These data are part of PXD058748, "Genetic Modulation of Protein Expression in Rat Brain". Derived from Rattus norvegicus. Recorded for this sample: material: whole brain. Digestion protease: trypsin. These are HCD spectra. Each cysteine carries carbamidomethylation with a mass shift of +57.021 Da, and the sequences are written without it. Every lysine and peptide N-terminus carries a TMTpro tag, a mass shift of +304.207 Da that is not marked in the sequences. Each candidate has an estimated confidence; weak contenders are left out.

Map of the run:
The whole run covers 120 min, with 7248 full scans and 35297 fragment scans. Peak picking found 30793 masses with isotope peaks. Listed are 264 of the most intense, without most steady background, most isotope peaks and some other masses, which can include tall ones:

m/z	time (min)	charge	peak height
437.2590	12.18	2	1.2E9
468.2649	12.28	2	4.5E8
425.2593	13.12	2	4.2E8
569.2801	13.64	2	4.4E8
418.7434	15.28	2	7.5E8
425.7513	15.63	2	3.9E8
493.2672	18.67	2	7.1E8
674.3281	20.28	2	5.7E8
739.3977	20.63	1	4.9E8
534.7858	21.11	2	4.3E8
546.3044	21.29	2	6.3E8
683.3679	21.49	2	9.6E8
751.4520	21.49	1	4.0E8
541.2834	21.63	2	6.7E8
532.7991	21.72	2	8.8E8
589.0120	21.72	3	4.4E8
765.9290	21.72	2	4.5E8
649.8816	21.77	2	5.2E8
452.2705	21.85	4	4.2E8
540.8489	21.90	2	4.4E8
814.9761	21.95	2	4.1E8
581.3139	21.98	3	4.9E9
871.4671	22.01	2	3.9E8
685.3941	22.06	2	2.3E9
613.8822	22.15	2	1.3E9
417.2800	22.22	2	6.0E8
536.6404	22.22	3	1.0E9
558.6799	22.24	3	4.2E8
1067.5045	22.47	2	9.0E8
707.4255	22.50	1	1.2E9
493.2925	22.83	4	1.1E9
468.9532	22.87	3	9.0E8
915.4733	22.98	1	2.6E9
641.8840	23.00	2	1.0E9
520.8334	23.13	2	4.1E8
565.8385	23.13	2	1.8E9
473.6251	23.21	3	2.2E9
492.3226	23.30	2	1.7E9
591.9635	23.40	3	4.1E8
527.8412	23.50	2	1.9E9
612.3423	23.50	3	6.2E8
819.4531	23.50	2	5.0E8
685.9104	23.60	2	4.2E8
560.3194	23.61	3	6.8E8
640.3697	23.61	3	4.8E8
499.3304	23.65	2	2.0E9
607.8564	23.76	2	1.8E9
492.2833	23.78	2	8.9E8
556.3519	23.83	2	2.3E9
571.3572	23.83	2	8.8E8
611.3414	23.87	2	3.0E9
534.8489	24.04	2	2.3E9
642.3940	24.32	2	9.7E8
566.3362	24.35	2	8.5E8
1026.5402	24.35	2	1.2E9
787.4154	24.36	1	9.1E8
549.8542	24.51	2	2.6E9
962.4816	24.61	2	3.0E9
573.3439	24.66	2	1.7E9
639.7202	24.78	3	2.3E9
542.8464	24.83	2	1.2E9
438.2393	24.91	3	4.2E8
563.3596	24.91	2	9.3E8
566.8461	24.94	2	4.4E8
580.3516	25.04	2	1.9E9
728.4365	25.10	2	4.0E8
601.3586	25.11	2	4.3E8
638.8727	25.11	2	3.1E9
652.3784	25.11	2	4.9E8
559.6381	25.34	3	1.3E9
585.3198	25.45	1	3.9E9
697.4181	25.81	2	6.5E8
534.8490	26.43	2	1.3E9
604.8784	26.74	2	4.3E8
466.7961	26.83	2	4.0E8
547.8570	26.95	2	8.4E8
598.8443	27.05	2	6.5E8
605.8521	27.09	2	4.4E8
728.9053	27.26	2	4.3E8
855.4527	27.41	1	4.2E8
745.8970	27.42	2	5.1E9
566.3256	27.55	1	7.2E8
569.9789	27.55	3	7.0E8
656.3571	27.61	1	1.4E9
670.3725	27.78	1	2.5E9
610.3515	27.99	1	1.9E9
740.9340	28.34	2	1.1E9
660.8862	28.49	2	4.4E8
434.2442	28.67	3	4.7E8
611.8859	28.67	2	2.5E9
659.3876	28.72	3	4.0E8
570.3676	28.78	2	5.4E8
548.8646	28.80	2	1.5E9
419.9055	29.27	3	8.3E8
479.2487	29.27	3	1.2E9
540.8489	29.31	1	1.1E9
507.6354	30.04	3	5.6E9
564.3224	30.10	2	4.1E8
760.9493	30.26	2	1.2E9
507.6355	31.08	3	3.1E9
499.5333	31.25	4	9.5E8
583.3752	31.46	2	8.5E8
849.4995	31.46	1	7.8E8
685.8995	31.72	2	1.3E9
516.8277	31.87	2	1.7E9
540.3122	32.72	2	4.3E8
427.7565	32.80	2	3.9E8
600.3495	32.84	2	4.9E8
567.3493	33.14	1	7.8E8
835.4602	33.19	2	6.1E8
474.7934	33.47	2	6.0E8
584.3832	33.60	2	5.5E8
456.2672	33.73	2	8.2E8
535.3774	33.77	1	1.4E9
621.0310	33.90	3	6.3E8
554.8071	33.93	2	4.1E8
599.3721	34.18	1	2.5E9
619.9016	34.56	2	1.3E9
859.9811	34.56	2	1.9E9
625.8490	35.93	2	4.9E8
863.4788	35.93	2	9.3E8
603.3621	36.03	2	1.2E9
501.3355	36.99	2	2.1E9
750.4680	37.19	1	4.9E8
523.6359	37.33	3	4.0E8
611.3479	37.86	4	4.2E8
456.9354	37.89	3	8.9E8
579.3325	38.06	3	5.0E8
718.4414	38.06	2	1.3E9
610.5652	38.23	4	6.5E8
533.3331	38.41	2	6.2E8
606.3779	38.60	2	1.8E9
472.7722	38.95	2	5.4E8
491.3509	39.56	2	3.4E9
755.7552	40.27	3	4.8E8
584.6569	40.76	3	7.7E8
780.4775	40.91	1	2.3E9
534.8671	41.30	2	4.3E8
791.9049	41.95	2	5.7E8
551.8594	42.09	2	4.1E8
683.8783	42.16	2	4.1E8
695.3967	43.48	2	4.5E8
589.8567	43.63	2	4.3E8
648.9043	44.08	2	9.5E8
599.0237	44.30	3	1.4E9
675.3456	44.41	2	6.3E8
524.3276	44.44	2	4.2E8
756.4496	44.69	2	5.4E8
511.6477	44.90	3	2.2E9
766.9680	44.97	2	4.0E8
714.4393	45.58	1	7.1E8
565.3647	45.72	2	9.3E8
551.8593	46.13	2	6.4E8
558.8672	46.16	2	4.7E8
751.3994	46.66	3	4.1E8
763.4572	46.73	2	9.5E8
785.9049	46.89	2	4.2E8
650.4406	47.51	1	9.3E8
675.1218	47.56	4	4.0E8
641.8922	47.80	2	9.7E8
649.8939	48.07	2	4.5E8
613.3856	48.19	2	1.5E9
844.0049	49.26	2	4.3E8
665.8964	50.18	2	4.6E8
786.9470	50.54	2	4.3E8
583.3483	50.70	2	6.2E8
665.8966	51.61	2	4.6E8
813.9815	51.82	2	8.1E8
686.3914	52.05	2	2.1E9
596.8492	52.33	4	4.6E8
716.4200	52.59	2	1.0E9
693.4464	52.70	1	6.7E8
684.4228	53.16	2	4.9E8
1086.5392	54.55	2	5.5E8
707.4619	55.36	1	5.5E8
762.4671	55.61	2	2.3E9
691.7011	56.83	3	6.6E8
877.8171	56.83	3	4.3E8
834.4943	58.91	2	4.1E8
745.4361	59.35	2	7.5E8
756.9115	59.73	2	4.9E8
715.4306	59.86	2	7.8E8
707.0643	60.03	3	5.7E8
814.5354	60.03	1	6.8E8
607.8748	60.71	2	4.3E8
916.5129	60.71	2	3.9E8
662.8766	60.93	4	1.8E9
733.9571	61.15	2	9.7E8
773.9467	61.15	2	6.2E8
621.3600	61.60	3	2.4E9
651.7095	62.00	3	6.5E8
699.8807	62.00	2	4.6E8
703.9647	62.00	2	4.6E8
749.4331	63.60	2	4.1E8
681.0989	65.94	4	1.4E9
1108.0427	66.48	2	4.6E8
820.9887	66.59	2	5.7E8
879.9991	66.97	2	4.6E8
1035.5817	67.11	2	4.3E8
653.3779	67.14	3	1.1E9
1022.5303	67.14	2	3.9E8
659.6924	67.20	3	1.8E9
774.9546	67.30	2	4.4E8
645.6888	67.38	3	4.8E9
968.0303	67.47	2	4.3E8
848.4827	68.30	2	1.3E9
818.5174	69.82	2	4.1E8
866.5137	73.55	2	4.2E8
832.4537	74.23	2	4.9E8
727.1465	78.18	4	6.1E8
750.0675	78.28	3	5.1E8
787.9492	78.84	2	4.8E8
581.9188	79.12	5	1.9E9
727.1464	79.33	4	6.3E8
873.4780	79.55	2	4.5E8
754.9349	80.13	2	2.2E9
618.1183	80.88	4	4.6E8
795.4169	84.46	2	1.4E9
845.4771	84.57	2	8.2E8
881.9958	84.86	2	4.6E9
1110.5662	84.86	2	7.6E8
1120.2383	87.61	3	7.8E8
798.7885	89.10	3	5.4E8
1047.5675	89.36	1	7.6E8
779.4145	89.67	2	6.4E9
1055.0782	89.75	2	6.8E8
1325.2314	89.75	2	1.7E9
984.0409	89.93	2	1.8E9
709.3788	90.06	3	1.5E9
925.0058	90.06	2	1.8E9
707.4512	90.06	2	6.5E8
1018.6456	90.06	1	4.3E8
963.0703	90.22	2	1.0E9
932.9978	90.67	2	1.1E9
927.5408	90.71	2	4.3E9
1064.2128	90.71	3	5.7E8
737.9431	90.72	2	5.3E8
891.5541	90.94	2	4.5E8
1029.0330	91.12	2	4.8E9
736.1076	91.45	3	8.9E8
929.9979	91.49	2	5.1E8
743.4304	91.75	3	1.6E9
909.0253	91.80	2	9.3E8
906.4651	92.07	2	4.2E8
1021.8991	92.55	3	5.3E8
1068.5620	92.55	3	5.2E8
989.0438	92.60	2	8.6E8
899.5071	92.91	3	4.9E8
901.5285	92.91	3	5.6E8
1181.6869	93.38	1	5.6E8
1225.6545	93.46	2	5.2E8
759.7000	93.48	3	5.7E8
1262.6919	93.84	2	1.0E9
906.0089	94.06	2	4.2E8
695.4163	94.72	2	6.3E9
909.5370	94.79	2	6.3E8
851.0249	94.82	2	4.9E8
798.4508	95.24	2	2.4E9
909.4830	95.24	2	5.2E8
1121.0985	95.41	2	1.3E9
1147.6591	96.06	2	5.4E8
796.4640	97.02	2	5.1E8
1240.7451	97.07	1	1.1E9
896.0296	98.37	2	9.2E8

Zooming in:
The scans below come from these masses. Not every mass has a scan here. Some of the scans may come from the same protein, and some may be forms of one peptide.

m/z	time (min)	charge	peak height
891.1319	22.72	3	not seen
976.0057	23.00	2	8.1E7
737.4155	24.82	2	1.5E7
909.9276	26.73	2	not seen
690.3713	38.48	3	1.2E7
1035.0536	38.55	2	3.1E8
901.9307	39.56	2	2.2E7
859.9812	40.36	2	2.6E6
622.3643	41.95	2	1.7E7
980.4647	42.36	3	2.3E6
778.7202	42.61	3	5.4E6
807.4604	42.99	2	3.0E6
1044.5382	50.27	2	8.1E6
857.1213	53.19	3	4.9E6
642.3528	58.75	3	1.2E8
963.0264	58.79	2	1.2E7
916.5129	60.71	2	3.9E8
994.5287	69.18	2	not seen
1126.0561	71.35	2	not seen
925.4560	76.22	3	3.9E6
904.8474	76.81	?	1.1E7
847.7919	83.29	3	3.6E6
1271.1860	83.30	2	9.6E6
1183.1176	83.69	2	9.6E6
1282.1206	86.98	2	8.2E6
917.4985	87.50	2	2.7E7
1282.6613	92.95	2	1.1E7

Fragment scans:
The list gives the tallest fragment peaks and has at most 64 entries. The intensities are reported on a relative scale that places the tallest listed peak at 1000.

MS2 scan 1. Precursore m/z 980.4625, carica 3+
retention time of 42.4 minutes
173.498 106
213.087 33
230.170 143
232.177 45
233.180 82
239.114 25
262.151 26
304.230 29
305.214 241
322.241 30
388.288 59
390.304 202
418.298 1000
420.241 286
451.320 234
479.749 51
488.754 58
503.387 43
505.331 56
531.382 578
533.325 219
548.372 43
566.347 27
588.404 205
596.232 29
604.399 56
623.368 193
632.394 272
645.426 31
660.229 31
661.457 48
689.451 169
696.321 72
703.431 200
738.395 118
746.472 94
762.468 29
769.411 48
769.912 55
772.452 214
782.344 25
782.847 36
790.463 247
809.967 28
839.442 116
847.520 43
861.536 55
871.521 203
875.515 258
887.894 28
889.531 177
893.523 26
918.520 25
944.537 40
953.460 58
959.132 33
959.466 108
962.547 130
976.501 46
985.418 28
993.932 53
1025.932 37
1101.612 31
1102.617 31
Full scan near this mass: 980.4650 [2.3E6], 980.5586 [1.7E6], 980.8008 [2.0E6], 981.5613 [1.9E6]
Hits:
1) DLVASVPDM(ox)QGDGEDNHTDGDK, probability 99%
Peak labels:
420.241: b1
632.394: b3
790.463: b5
305.214: whole tag
451.320: y1
533.325: b2
772.452: b5-H2O
871.521: b6-H2O
703.431: b4
623.368: y3
889.531: b6
738.395: y4
839.442: y5
959.466: y6-NH3
696.321: y10++
488.754: y6++
505.331: a2
604.399: a3
861.536: a6
993.932: y16-CH4SO++
479.749: y6-H2O++
976.501: y6
1025.932: y16++
782.847: y12++ isotope
959.132: parent-CH4SO+++
213.087: internal-PD
1101.612: b8
1102.617: b8 isotope
660.229: internal-PDM(ox)QGD
762.468: a5
566.347: y2
782.344: y12++
239.114: internal-HT

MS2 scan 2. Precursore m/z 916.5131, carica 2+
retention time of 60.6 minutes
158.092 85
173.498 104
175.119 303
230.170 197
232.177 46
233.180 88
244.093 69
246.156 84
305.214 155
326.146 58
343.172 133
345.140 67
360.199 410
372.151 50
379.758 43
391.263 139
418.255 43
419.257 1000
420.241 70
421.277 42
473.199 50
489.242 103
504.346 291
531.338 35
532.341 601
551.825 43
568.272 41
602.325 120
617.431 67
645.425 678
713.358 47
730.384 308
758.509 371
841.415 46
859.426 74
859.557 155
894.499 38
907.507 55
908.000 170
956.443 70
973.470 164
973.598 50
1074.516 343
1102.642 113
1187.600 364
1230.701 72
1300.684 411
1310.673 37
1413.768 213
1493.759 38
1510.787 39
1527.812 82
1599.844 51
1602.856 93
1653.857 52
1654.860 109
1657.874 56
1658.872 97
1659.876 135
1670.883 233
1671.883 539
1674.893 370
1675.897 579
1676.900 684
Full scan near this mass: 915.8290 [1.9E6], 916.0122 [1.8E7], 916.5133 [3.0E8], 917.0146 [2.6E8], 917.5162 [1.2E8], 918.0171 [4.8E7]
Hits:
1) NILLTNEQLENAR, probability 99%
Peak labels:
419.257: b1
645.425: b3
532.341: b2
1300.684: y11
360.199: y3
758.509: b4
1187.600: y10
1074.516: y9
730.384: y6
175.119: y1
504.346: a2
1413.768: y12
908.000: parent-NH3++
973.470: y8
305.214: whole tag
859.557: b5
391.263: a1
343.172: y3-NH3
602.325: y5
1102.642: b7
489.242: y4
158.092: y1-NH3
246.156: y2
859.426: y7
1230.701: b8
956.443: y8-NH3
244.093: internal-NE
345.140: internal-TNE
617.431: a3
907.507: parent-H2O++
372.151: internal-NEQ
473.199: internal-TNEQ
973.598: b6
713.358: y6-NH3
841.415: y7-H2O

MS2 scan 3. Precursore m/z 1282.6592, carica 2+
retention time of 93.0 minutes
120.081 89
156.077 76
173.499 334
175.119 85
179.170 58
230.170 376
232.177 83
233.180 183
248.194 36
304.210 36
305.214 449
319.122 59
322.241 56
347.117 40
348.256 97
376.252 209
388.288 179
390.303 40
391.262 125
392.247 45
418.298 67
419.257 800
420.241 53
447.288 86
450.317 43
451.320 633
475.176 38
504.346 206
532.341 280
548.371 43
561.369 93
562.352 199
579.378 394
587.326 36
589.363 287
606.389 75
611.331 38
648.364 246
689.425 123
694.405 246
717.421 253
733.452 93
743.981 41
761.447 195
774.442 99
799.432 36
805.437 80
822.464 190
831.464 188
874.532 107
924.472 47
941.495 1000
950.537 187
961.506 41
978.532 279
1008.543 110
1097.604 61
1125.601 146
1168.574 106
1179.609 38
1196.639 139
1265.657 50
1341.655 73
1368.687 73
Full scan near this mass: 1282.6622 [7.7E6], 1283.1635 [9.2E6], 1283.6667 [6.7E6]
Hits:
1) NLGQGGFFASLCWQDQK, probability 99%
Peak labels:
419.257: b1
451.320: y1
305.214: whole tag
579.378: y2
589.363: b3
532.341: b2
978.532: b7
717.421: b4
694.405: y3
504.346: a2
562.352: y2-NH3
822.464: y4
831.464: b6
950.537: a7
1125.601: b8
1196.639: b9
391.262: a1
689.425: a4
1008.543: y5
1168.574: y6
774.442: b5
561.369: a3
120.081: imm. F
805.437: y4-NH3
1368.687: y8
1097.604: a8
319.122: internal-CW-CO
1265.657: b10-H2O
961.506: b7-NH3
347.117: internal-CW
475.176: internal-CWQ
1179.609: b9-NH3

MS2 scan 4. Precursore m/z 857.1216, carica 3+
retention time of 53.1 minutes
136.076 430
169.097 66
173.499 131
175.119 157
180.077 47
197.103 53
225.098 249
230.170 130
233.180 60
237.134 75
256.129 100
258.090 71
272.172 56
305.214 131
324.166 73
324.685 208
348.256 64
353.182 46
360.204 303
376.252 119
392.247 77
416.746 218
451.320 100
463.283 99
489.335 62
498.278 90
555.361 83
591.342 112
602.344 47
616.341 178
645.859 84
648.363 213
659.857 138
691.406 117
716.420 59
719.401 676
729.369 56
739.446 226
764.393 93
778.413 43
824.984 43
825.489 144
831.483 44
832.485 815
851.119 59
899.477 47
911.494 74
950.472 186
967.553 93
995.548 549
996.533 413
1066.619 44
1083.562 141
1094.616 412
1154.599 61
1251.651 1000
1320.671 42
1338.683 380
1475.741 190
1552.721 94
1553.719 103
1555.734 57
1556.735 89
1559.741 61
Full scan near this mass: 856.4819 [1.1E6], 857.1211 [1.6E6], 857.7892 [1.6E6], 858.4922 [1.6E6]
Hits:
1) SAQGALYVHSPASPCPSPALVR, probability 99%
Peak labels:
1251.651: y12
832.485: b6
719.401: b5
995.548: b7
136.076: imm. Y
996.533: y9
1094.616: b8
1338.683: y13
225.098: internal-HS
739.446: y7
648.363: b4
1475.741: y14
616.341: b9++
175.119: y1
1083.562: y10
659.857: b10++
305.214: whole tag
691.406: a5
591.342: b3
256.129: internal-SPA
463.283: b2
967.553: a7
555.361: y5
392.247: b1
237.134: internal-VH
324.166: internal-VHS
258.090: internal-PC
169.097: internal-PA
1154.599: y11
851.119: parent-H2O+++
729.369: y14-H2O++
197.103: internal-HS-CO
899.477: y8
353.182: internal-PASP
1066.619: a8
778.413: b13-H2O++
1320.671: y13-H2O

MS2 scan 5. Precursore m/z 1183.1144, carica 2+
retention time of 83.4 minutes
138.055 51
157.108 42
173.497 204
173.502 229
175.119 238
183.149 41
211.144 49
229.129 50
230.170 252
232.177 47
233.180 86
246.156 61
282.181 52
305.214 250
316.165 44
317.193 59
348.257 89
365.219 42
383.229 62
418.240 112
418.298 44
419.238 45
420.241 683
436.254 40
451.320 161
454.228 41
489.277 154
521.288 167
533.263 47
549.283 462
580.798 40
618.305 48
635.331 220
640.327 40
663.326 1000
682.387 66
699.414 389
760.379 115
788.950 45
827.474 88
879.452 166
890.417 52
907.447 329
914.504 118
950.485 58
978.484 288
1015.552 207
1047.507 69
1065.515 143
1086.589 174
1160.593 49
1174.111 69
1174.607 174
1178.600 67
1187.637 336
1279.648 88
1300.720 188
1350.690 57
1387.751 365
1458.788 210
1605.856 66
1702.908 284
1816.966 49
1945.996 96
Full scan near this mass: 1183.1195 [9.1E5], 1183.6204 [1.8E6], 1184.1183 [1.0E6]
Hits:
1) DENPFASLTATSQPIATAAR, probability 99%
Peak labels:
663.326: b3
420.241: b1
549.283: b2
699.414: y7
1387.751: y14
1187.637: y12
907.447: b5
978.484: b6
1702.908: y17
305.214: whole tag
175.119: y1
635.331: a3
1458.788: y15
1015.552: y10
1300.720: y13
1086.589: y11
1174.607: parent-NH3++
521.288: a2
879.452: a5
489.277: y5
1065.515: b7
914.504: y9
760.379: b4
418.240: y4
1945.996: y19
827.474: y8
1279.648: b9
1047.507: b7-H2O
1174.111: parent-H2O++
1178.600: b8
1605.856: y16
682.387: y7-NH3
383.229: internal-PIAT
246.156: y2
317.193: y3
950.485: a6
1350.690: b10
282.181: internal-PIA
890.417: b5-NH3
229.129: y2-NH3
211.144: internal-PI
1160.593: b8-H2O
1816.966: y18
316.165: internal-PFA
157.108: y1-H2O
183.149: internal-PI-CO

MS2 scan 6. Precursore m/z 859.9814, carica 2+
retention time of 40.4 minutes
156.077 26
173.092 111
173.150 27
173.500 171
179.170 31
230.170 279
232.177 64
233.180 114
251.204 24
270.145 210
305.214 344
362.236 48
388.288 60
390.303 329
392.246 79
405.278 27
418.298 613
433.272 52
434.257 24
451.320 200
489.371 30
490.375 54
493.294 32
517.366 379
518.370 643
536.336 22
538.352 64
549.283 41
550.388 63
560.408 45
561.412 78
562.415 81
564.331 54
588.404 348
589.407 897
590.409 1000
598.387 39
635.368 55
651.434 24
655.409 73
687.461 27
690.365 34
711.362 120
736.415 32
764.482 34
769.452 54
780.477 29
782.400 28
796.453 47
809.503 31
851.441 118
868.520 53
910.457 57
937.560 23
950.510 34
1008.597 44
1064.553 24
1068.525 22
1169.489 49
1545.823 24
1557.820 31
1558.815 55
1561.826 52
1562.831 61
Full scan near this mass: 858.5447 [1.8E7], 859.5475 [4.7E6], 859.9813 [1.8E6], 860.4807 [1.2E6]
Hits:
1) STAATDVNGFK, probability 90%
Peak labels:
305.214: whole tag
451.320: y1
851.441: b6
392.246: b1
655.409: y3
635.368: b4
769.452: y4
564.331: b3
868.520: y5
598.387: y2
950.510: b7
736.415: b5
493.294: b2
1064.553: b8
536.336: a3

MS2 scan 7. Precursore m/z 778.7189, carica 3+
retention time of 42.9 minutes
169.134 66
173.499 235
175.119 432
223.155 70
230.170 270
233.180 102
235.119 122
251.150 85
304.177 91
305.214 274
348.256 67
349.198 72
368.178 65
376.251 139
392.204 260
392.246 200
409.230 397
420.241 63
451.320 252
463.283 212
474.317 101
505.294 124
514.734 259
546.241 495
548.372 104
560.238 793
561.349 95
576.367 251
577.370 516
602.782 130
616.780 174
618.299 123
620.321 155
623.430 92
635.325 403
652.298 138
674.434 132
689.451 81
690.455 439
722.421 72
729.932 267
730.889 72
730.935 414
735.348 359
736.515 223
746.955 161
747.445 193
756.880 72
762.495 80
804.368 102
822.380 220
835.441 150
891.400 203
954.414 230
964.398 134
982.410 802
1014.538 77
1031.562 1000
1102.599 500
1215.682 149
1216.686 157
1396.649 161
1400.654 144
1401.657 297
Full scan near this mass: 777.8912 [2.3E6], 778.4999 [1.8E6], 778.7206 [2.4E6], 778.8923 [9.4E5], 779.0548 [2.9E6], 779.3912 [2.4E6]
Hits:
1) AEDDSCHLAPVSIPEPHR, probability 99%
Peak labels:
1031.562: y9
982.410: b6
560.238: b7++
1102.599: y10
175.119: y1
635.325: y5
409.230: y3
735.348: b4
305.214: whole tag
392.204: y3-NH3
954.414: a6
822.380: b5
616.780: b8++
1216.686: y11 isotope
620.321: b3
835.441: y7
1215.682: y11
1400.654: b10
376.251: b1
652.298: b9++
964.398: b6-H2O
505.294: b2
618.299: y5-NH3
235.119: internal-PH
804.368: b5-H2O
251.150: internal-HL
1014.538: y9-NH3
223.155: internal-HL-CO
348.256: a1

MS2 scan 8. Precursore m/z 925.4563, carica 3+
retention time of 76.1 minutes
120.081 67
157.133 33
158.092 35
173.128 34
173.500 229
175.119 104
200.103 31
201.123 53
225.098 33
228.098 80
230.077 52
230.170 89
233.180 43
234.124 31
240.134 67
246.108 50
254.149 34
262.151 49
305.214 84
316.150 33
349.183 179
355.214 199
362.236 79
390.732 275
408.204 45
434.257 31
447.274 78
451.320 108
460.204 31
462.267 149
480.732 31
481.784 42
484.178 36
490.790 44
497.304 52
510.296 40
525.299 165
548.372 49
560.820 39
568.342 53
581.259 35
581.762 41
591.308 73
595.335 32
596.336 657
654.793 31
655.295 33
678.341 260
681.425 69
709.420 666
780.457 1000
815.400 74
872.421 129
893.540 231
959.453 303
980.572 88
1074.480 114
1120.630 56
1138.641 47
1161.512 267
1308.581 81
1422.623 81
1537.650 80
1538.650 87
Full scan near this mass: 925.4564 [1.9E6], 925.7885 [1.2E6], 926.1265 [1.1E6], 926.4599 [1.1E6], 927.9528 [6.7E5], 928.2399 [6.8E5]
Hits:
1) GYALALSGTVDNFSDSGHSEISSR, probability 99%
Peak labels:
780.457: b5
709.420: b4
596.336: b3
959.453: y9
1161.512: y11
678.341: y6
893.540: b6
349.183: y3
525.299: b2
462.267: y4
872.421: y8
1074.480: y10
175.119: y1
980.572: b7
1538.650: y14 isotope
305.214: whole tag
1308.581: y12
1422.623: y13
1537.650: y14
228.098: internal-SGT-H2O
362.236: b1
815.400: y7
591.308: y5
681.425: a4
120.081: imm. F
1120.630: b9-H2O
568.342: a3
201.123: internal-LS
230.077: internal-DN
497.304: a2
246.108: internal-SGT
262.151: y2
1138.641: b9
408.204: y7++
581.762: y11++ isotope
581.259: y11++
158.092: y1-NH3
173.128: internal-LS-CO
655.295: y12++ isotope
225.098: internal-HS
316.150: internal-TVD
654.793: y12++

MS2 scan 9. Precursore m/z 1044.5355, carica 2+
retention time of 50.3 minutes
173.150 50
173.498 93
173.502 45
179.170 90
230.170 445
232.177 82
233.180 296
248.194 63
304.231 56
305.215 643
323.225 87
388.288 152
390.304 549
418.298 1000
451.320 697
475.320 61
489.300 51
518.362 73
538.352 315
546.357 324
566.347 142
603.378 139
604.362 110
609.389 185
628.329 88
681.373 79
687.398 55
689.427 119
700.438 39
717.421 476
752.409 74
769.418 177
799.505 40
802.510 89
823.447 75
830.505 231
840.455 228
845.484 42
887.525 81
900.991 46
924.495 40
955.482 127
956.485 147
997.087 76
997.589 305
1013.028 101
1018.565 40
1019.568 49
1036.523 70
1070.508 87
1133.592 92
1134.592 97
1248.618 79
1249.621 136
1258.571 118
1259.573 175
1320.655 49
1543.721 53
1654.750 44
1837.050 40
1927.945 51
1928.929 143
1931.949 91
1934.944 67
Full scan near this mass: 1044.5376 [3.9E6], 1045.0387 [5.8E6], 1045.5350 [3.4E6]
Hits:
1) LQGNIGMDDACASK, probability 99%
Peak labels:
418.298: b1
451.320: y1
305.215: whole tag
390.304: a1
717.421: b4
546.357: b2
538.352: y2
830.505: b5
840.455: y5
609.389: y3
769.418: y4
1259.573: y9 isotope
956.485: y6 isotope
603.378: b3
955.482: y6
689.427: a4
1258.571: y9
1134.592: b8 isotope
1133.592: b8
802.510: a5
1070.508: y7
887.525: b6
1248.618: b9
518.362: a2
1019.568: b7 isotope
1018.565: b7

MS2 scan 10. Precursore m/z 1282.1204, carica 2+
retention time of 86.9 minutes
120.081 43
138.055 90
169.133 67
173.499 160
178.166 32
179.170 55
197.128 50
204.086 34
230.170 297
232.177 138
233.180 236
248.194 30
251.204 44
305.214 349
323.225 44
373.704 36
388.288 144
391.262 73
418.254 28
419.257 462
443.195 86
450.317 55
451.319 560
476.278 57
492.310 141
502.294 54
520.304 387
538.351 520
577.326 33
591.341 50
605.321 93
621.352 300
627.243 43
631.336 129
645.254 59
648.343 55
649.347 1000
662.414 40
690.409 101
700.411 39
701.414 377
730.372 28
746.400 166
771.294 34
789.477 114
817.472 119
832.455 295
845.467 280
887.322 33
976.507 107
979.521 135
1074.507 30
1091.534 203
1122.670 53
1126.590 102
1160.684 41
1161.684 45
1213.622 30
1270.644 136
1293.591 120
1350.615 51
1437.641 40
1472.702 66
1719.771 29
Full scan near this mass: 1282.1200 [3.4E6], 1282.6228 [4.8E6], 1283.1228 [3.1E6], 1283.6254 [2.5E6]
Hits:
1) NTEPVMDSDGSFFMYSK, probability 99%
Peak labels:
649.347: b3
451.319: y1
538.351: y2
419.257: b1
520.304: b2
701.414: y3
305.214: whole tag
621.352: a3
832.455: y4
845.467: b5
1091.534: b7
746.400: b4
492.310: a2
1270.644: y8
979.521: y5
631.336: b3-H2O
1293.591: b9
817.472: a5
976.507: b6
1126.590: y6
443.195: internal-PVMD
391.262: a1
169.133: internal-PV-CO
1472.702: y10
645.254: internal-PVMDSD
502.294: b2-H2O
1350.615: b10
197.128: internal-PV
120.081: imm. F
1437.641: b11
1074.507: b7-NH3
1213.622: y7

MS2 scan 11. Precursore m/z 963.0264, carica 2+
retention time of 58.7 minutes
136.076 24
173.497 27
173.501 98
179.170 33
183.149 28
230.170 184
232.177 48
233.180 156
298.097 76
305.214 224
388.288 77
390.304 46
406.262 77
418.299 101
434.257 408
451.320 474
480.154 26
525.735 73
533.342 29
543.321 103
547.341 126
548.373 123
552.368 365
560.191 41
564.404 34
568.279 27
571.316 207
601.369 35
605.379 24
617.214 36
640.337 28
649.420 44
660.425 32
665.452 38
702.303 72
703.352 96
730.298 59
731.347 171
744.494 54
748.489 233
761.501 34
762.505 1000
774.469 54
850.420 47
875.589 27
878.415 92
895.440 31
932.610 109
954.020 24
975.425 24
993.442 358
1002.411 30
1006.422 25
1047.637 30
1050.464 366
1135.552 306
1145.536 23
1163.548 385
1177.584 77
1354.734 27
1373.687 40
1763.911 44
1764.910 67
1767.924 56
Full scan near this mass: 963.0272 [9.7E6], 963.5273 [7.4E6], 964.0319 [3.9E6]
Hits:
1) EHCFDGIPITK, probability 99%
Peak labels:
762.505: y4
451.320: y1
434.257: b1
1163.548: b7
1050.464: b6
552.368: y2
993.442: b5
1135.552: a7
305.214: whole tag
571.316: b2
731.347: b3
932.610: y6
543.321: a2
703.352: a3
878.415: b4
406.262: a1
298.097: internal-HC
525.735: b6++
744.494: y4-H2O
850.420: a4
560.191: internal-HCFD
1373.687: b9
665.452: y3
1047.637: y7
875.589: y5
1354.734: y9
480.154: internal-CFDG
975.425: b5-H2O
954.020: parent-H2O++
1145.536: b7-H2O

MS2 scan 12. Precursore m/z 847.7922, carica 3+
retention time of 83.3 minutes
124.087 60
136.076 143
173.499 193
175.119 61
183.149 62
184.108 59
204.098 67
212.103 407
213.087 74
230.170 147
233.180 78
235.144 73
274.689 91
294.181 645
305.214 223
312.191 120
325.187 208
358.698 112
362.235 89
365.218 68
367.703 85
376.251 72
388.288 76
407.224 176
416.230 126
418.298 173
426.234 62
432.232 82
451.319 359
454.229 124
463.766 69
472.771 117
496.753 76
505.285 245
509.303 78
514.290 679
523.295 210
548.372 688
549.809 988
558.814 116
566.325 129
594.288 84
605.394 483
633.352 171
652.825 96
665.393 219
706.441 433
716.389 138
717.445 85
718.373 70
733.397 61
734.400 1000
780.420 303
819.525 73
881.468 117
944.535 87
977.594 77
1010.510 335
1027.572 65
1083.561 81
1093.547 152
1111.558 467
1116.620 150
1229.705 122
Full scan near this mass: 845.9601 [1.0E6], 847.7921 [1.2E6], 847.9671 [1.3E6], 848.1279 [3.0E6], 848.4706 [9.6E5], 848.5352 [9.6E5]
Hits:
1) GFGVDTETPNLEGTLTGPK, probability 99%
Peak labels:
548.372: y2
605.394: y3
1111.558: b8
706.441: y4
451.319: y1
1010.510: b7
780.420: b5
305.214: whole tag
665.393: b4
325.187: internal-PNL
1093.547: b8-H2O
566.325: b3
454.229: internal-PNLE
881.468: b6
274.689: y2++
362.235: b1
1083.561: a8
509.303: b2
977.594: y7
819.525: y5
426.234: internal-TPNL

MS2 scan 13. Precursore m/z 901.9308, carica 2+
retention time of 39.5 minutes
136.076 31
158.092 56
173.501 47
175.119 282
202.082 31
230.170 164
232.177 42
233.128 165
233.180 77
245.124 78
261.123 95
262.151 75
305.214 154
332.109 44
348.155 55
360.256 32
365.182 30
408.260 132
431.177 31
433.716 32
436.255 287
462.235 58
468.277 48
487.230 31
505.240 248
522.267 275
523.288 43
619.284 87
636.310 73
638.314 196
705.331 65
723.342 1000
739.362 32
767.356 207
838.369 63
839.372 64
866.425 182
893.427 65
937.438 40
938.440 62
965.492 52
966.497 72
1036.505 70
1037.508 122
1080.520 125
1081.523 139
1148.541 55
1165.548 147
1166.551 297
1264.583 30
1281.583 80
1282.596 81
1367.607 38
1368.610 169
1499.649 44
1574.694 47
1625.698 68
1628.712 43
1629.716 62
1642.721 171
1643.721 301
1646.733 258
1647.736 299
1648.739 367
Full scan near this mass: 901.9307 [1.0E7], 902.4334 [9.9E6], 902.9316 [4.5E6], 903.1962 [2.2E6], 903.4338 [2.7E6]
Hits:
1) MSDEVVDSNPYSR, probability 99%
Peak labels:
723.342: y6
436.255: b1
175.119: y1
522.267: y4
505.240: y4-NH3
767.356: b4
638.314: b3
866.425: b5
233.128: internal-PY-CO
305.214: whole tag
1165.548: y10
1081.523: b7 isotope
408.260: a1
1080.520: b7
261.123: internal-PY
619.284: y5-NH3
1282.596: b9 isotope
1281.583: b9
245.124: y2-NH3
262.151: y2
636.310: y5
1036.505: y9
705.331: y6-H2O
839.372: y7 isotope
838.369: y7
158.092: y1-NH3
348.155: internal-PYS
965.492: b6
332.109: internal-SDE
523.288: b2
937.438: y8
1367.607: y12
739.362: a4
431.177: internal-SDEV
202.082: internal-SN
136.076: imm. Y

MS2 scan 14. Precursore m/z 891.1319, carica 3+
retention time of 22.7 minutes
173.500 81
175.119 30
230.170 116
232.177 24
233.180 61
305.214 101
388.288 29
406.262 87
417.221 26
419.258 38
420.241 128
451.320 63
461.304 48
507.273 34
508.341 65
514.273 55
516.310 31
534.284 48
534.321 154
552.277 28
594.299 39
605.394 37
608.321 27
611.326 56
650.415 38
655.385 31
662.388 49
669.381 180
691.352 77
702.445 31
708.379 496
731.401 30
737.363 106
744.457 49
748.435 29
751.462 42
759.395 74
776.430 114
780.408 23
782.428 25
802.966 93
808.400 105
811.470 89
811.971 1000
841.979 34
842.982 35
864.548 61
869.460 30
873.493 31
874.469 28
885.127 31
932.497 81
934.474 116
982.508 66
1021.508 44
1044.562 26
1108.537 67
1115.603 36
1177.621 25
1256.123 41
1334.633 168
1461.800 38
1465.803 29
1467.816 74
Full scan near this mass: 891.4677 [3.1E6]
Hits:
1) DSTEAPKPESSPEPPPGQGR, probability 99%
Peak labels:
708.379: y7
669.381: b7++
1334.633: y13
420.241: b1
934.474: y9
737.363: b4
808.400: b5
305.214: whole tag
932.497: y15++
691.352: y7-NH3
1108.537: y11
982.508: b13++
611.326: y6
514.273: y5
1021.508: y10
594.299: y6-NH3
507.273: b2
885.127: parent-H2O+++
175.119: y1
869.460: b11++
608.321: b3
417.221: y4
782.428: b9++
780.408: a5

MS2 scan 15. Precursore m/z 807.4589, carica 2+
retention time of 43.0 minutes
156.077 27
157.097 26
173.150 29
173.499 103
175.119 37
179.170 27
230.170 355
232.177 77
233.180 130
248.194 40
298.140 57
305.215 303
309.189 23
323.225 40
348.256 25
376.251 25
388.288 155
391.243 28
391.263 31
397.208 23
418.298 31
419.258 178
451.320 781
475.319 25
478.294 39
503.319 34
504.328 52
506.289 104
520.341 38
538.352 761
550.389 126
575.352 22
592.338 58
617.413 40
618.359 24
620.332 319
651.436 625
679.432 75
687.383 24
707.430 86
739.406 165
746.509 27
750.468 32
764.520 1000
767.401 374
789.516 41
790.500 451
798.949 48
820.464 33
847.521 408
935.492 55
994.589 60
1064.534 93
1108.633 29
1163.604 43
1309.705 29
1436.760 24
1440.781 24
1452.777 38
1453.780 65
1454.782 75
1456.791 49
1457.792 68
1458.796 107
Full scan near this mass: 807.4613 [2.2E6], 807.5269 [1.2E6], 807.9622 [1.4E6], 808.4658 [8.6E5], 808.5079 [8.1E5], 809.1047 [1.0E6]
Hits:
1) NSNFPAEVK, probability 99%
Peak labels:
451.320: y1
847.521: y5
767.401: b4
620.332: b3
305.215: whole tag
419.258: b1
739.406: a4
550.389: y2
506.289: b2
1064.534: b7
679.432: y3
994.589: y6
592.338: a3
298.140: internal-PAE
935.492: b6
798.949: parent-NH3++
1163.604: b8
478.294: a2
750.468: y4
391.263: a1
1108.633: y7
397.208: internal-PAEV

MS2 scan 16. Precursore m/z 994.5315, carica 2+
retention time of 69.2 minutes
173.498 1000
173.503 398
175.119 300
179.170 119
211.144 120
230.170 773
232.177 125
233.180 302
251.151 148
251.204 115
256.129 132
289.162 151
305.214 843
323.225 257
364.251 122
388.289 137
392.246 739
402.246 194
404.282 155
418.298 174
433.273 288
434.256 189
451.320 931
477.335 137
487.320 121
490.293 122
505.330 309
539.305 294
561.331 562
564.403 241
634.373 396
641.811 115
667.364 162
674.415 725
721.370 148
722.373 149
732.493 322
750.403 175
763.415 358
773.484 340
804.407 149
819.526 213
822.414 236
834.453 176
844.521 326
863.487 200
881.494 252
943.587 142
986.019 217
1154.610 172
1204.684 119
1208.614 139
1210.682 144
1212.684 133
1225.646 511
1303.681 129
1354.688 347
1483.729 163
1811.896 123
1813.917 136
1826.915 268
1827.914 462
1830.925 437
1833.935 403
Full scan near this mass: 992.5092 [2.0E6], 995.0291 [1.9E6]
Hits:
1) SIEEACLTLQHLNR, probability 99%
Peak labels:
305.214: whole tag
392.246: b1
1225.646: y10
634.373: b3
763.415: b4
1354.688: y11
505.330: b2
175.119: y1
539.305: y4
881.494: y7
986.019: parent-NH3++
863.487: y7-H2O
402.246: y3
834.453: b5
1154.610: y9
1483.729: y12
667.364: y5
289.162: y2
1208.614: b8
477.335: a2
1303.681: b9-H2O
364.251: a1
487.320: b2-H2O

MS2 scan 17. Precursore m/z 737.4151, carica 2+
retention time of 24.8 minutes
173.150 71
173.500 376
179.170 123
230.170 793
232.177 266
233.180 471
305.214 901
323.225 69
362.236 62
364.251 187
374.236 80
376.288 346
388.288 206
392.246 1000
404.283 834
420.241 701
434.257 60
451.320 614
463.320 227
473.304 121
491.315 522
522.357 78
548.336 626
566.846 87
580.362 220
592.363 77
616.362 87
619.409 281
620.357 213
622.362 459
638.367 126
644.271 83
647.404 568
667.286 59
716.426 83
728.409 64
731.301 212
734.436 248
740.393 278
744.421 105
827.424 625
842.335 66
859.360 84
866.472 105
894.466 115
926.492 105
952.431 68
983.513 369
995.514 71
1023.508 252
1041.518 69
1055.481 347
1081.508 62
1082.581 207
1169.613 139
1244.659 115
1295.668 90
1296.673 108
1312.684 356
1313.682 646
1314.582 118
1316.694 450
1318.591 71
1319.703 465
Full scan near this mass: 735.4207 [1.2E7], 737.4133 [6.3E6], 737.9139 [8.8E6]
Hits:
1) SVGVSCEK, probability 99%
Peak labels:
392.246: b1
305.214: whole tag
548.336: b3
827.424: y4
451.320: y1
647.404: b4
491.315: b2
983.513: y6
619.409: a4
740.393: y3
1023.508: b7
734.436: b5
463.320: a2
580.362: y2
1082.581: y7
364.251: a1
473.304: b2-H2O
894.466: b6
866.472: a6
926.492: y5
716.426: b5-H2O
995.514: a7
728.409: parent-H2O++

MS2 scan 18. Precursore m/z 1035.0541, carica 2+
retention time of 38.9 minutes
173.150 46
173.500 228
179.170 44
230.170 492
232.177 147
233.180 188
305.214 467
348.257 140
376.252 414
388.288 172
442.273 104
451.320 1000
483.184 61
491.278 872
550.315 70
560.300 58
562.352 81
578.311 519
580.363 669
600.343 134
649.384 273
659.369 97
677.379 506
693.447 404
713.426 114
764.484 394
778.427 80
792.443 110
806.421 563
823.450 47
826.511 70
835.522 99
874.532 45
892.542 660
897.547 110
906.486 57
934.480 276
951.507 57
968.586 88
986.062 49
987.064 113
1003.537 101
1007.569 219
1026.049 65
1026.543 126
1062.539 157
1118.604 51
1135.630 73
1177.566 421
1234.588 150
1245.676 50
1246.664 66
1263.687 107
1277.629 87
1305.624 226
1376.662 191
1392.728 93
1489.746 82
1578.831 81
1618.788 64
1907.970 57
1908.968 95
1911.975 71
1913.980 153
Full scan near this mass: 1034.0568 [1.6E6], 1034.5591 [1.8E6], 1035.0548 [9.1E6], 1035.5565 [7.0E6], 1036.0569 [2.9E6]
Hits:
1) ADSVEQQDGAALEK, probability 99%
Peak labels:
451.320: y1
491.278: b2
580.363: y2
892.542: y6
806.421: b5
578.311: b3
677.379: b4
305.214: whole tag
1177.566: b8
376.252: b1
693.447: y3
764.484: y4
934.480: b6
649.384: a4
1305.624: b10
1007.569: y7
1376.662: b11
1062.539: b7
1234.588: b9
348.257: a1
1026.543: parent-NH3++
1263.687: y9
835.522: y5
659.369: b4-H2O
1392.728: y10
1277.629: a10
1489.746: b12
562.352: y2-H2O
1578.831: y12
778.427: a5
1135.630: y8
550.315: a3
1246.664: y9-NH3
1026.049: parent-H2O++
1618.788: b13
560.300: b3-H2O
906.486: a6
1118.604: y8-NH3
1245.676: y9-H2O
874.532: y6-H2O

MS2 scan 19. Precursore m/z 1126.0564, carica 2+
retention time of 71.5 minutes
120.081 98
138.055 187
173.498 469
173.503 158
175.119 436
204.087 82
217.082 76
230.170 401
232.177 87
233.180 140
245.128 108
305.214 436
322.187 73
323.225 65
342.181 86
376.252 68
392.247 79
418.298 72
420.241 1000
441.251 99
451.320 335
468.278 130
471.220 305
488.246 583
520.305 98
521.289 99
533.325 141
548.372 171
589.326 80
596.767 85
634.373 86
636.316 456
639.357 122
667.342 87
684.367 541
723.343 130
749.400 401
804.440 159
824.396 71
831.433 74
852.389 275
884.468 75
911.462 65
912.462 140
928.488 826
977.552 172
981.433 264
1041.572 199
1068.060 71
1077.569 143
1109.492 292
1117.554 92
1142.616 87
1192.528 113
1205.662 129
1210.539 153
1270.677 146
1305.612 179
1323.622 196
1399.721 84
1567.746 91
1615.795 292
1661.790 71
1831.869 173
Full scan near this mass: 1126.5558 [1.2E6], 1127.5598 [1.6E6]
Hits:
1) DTDSEEQTLPFPVPSER, probability 99%
Peak labels:
420.241: b1
928.488: y8
488.246: y4
684.367: y6
636.316: b3
175.119: y1
305.214: whole tag
471.220: y4-NH3
1109.492: b7
1615.795: y14
852.389: b5
981.433: b6
1041.572: y9
1323.622: b9
1305.612: b9-H2O
1831.869: y16
1210.539: b8
1270.677: y11
723.343: b4
1192.528: b8-H2O
245.128: internal-PF
441.251: internal-PFPV
521.289: b2
120.081: imm. F
1567.746: b11
667.342: y6-NH3
1142.616: y10
342.181: internal-PFP
1399.721: y12
392.247: a1
217.082: internal-TD
831.433: y7
824.396: a5
911.462: y8-NH3

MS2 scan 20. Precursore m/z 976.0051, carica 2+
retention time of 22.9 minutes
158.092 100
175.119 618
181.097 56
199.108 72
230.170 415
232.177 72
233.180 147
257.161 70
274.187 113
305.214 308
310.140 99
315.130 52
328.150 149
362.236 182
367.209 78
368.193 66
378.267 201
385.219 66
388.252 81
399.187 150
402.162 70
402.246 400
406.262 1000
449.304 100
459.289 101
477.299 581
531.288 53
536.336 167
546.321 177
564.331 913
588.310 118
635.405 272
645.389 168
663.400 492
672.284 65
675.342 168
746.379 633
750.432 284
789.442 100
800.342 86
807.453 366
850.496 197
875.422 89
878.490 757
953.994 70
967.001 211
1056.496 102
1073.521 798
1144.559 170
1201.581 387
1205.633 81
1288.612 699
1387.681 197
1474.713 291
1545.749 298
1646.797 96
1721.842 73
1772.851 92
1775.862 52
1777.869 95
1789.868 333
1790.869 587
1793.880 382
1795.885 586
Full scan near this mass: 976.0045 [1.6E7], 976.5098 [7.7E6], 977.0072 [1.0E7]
Hits:
1) TASVSGAPTEASGEQVR, probability 99%
Peak labels:
406.262: b1
564.331: b3
1073.521: y10
878.490: b7
1288.612: y13
746.379: y7
175.119: y1
477.299: b2
663.400: b4
402.246: y3
1201.581: y12
807.453: b6
305.214: whole tag
1545.749: y16
1474.713: y15
750.432: b5
635.405: a4
967.001: parent-H2O++
378.267: a1
850.496: a7
1387.681: y14
546.321: b3-H2O
1144.559: y11
675.342: y6
645.389: b4-H2O
536.336: a3
399.187: internal-APTE
328.150: internal-PTE
588.310: y5
274.187: y2
1056.496: y10-NH3
459.289: b2-H2O
789.442: b6-H2O
158.092: y1-NH3
449.304: a2
310.140: internal-PTE-H2O
875.422: y8
1205.633: b10
199.108: internal-PT
257.161: y2-NH3
402.162: internal-SGEQ
385.219: y3-NH3
181.097: internal-PT-H2O
531.288: y4
315.130: internal-GEQ

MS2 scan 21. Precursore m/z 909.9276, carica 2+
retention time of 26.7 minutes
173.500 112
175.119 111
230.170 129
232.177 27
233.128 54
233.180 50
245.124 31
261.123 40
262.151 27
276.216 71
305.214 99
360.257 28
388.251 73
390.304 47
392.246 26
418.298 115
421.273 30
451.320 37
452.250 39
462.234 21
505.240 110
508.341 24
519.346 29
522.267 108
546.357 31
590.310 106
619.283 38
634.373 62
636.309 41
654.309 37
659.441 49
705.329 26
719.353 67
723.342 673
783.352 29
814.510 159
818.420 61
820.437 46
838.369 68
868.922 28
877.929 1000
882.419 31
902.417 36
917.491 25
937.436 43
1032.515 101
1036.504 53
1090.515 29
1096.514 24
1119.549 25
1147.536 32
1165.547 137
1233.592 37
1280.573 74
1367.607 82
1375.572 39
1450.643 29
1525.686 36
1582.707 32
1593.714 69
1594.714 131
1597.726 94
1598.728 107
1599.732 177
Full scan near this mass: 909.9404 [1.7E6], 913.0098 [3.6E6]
Against scan 13, the neutral mass is about 15.99 Da heavier. Recurring here: that scan's y4, y5, y6, y7, y8, y9, y10 and y12. Shifted by that mass: scan 13's b1 to 452.250, b3 to 654.309, b4 to 783.352, b5 to 882.419, b7 to 1096.514.
Hits:
1) M(ox)SDEVVDSNPYSR, probability 99%
Peak labels:
877.929: parent-CH4SO++
723.342: y6
1165.547: y10
175.119: y1
505.240: y4-NH3
522.267: y4
590.310: b3-CH4SO
1032.515: b7-CH4SO
305.214: whole tag
1367.607: y12
1280.573: y11
838.369: y7
719.353: b4-CH4SO
818.420: b5-CH4SO
1036.504: y9
937.436: y8
636.309: y5
452.250: b1
619.283: y5-NH3
654.309: b3
1233.592: b9-CH4SO
1147.536: y10-H2O
245.124: y2-NH3
882.419: b5
783.352: b4
262.151: y2
705.329: y6-H2O
1119.549: b8-CH4SO
917.491: b6-CH4SO
1096.514: b7

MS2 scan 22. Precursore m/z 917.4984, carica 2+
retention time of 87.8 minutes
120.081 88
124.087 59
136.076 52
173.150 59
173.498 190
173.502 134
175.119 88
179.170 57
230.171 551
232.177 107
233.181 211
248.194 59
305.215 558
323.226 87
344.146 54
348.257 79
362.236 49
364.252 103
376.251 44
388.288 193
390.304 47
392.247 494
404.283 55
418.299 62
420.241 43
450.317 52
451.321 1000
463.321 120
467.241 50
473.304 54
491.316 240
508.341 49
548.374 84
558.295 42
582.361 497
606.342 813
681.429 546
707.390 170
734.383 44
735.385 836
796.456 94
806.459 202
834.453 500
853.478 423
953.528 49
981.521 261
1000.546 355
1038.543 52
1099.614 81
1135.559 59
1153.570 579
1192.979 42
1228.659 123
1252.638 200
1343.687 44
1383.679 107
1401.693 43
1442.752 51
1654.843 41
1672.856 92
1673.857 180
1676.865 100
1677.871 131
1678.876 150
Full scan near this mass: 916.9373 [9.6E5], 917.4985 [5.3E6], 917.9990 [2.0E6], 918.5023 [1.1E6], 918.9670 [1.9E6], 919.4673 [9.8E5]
Hits:
1) SVDEVFGDVMK, probability 99%
Peak labels:
451.321: y1
735.385: b4
606.342: b3
1153.570: b8
305.215: whole tag
681.429: y3
834.453: b5
582.361: y2
392.247: b1
853.478: y5
1000.546: y6
981.521: b6
491.316: b2
806.459: a5
1252.638: b9
707.390: a4
1228.659: y8
463.321: a2
1383.679: b10
364.252: a1
796.456: y4
120.081: imm. F
1099.614: y7
1135.559: b8-H2O
473.304: b2-H2O
344.146: internal-VDE
1038.543: b7
1442.752: y10
953.528: a6
1343.687: y9

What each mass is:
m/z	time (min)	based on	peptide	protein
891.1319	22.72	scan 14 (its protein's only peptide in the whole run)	DSTEAPKPESSPEPPPGQGR	Ints1 (rests on one peptide)
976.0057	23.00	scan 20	TASVSGAPTEASGEQVR	Cep170b
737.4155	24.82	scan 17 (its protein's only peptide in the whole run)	SVGVSCEK	Gprasp1 (rests on one peptide)
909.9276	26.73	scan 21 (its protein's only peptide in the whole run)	M(ox)SDEVVDSNPYSR	Uba5 (rests on one peptide)
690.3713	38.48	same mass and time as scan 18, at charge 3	ADSVEQQDGAALEK	Map1a
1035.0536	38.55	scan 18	ADSVEQQDGAALEK	Map1a
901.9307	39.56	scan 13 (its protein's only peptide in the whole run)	MSDEVVDSNPYSR	Uba5 (rests on one peptide)
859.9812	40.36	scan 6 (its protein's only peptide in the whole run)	STAATDVNGFK	Otud4 (rests on one peptide)
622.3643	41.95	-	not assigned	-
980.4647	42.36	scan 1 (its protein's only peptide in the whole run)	DLVASVPDM(ox)QGDGEDNHTDGDK	Drap1 (rests on one peptide)
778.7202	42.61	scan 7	AEDDSCHLAPVSIPEPHR	Map1a
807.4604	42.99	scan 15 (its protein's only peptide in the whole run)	NSNFPAEVK	Dock10 (rests on one peptide)
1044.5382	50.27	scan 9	LQGNIGMDDACASK	Ahnak
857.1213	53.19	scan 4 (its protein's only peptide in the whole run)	SAQGALYVHSPASPCPSPALVR	Rasgrp1 (rests on one peptide)
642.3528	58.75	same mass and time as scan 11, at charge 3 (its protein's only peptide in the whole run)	EHCFDGIPITK	Coro2b (rests on one peptide)
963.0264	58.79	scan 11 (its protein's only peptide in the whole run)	EHCFDGIPITK	Coro2b (rests on one peptide)
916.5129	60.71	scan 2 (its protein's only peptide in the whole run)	NILLTNEQLENAR	Sfxn1 (rests on one peptide)
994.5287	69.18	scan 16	SIEEACLTLQHLNR	Map1a
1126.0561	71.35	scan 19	DTDSEEQTLPFPVPSER	Trim9
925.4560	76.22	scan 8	GYALALSGTVDNFSDSGHSEISSR	Rapgef2
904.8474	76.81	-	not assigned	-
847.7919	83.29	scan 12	GFGVDTETPNLEGTLTGPK	Ahnak
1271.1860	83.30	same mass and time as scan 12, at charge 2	GFGVDTETPNLEGTLTGPK	Ahnak
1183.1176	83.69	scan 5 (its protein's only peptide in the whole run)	DENPFASLTATSQPIATAAR	Ube4b (rests on one peptide)
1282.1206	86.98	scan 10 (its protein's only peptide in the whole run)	NTEPVMDSDGSFFMYSK	Igh-1a (rests on one peptide)
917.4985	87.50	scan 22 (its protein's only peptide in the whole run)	SVDEVFGDVMK	Cmpk1 (rests on one peptide)
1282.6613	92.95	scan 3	NLGQGGFFASLCWQDQK	Dnajc6

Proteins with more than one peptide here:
- Scans 7, 16 and 18: 3 peptides of Microtubule-associated protein 1A (Map1a, P34926). These scans cover residues 155-168, 1231-1248 and 1572-1585 of its 2774 residues.
- Scans 9 and 12: 2 peptides of AHNAK nucleoprotein (Ahnak, A0ABK0LFP9). These scans cover residues 432-445 and 575-593 of its 5678 residues.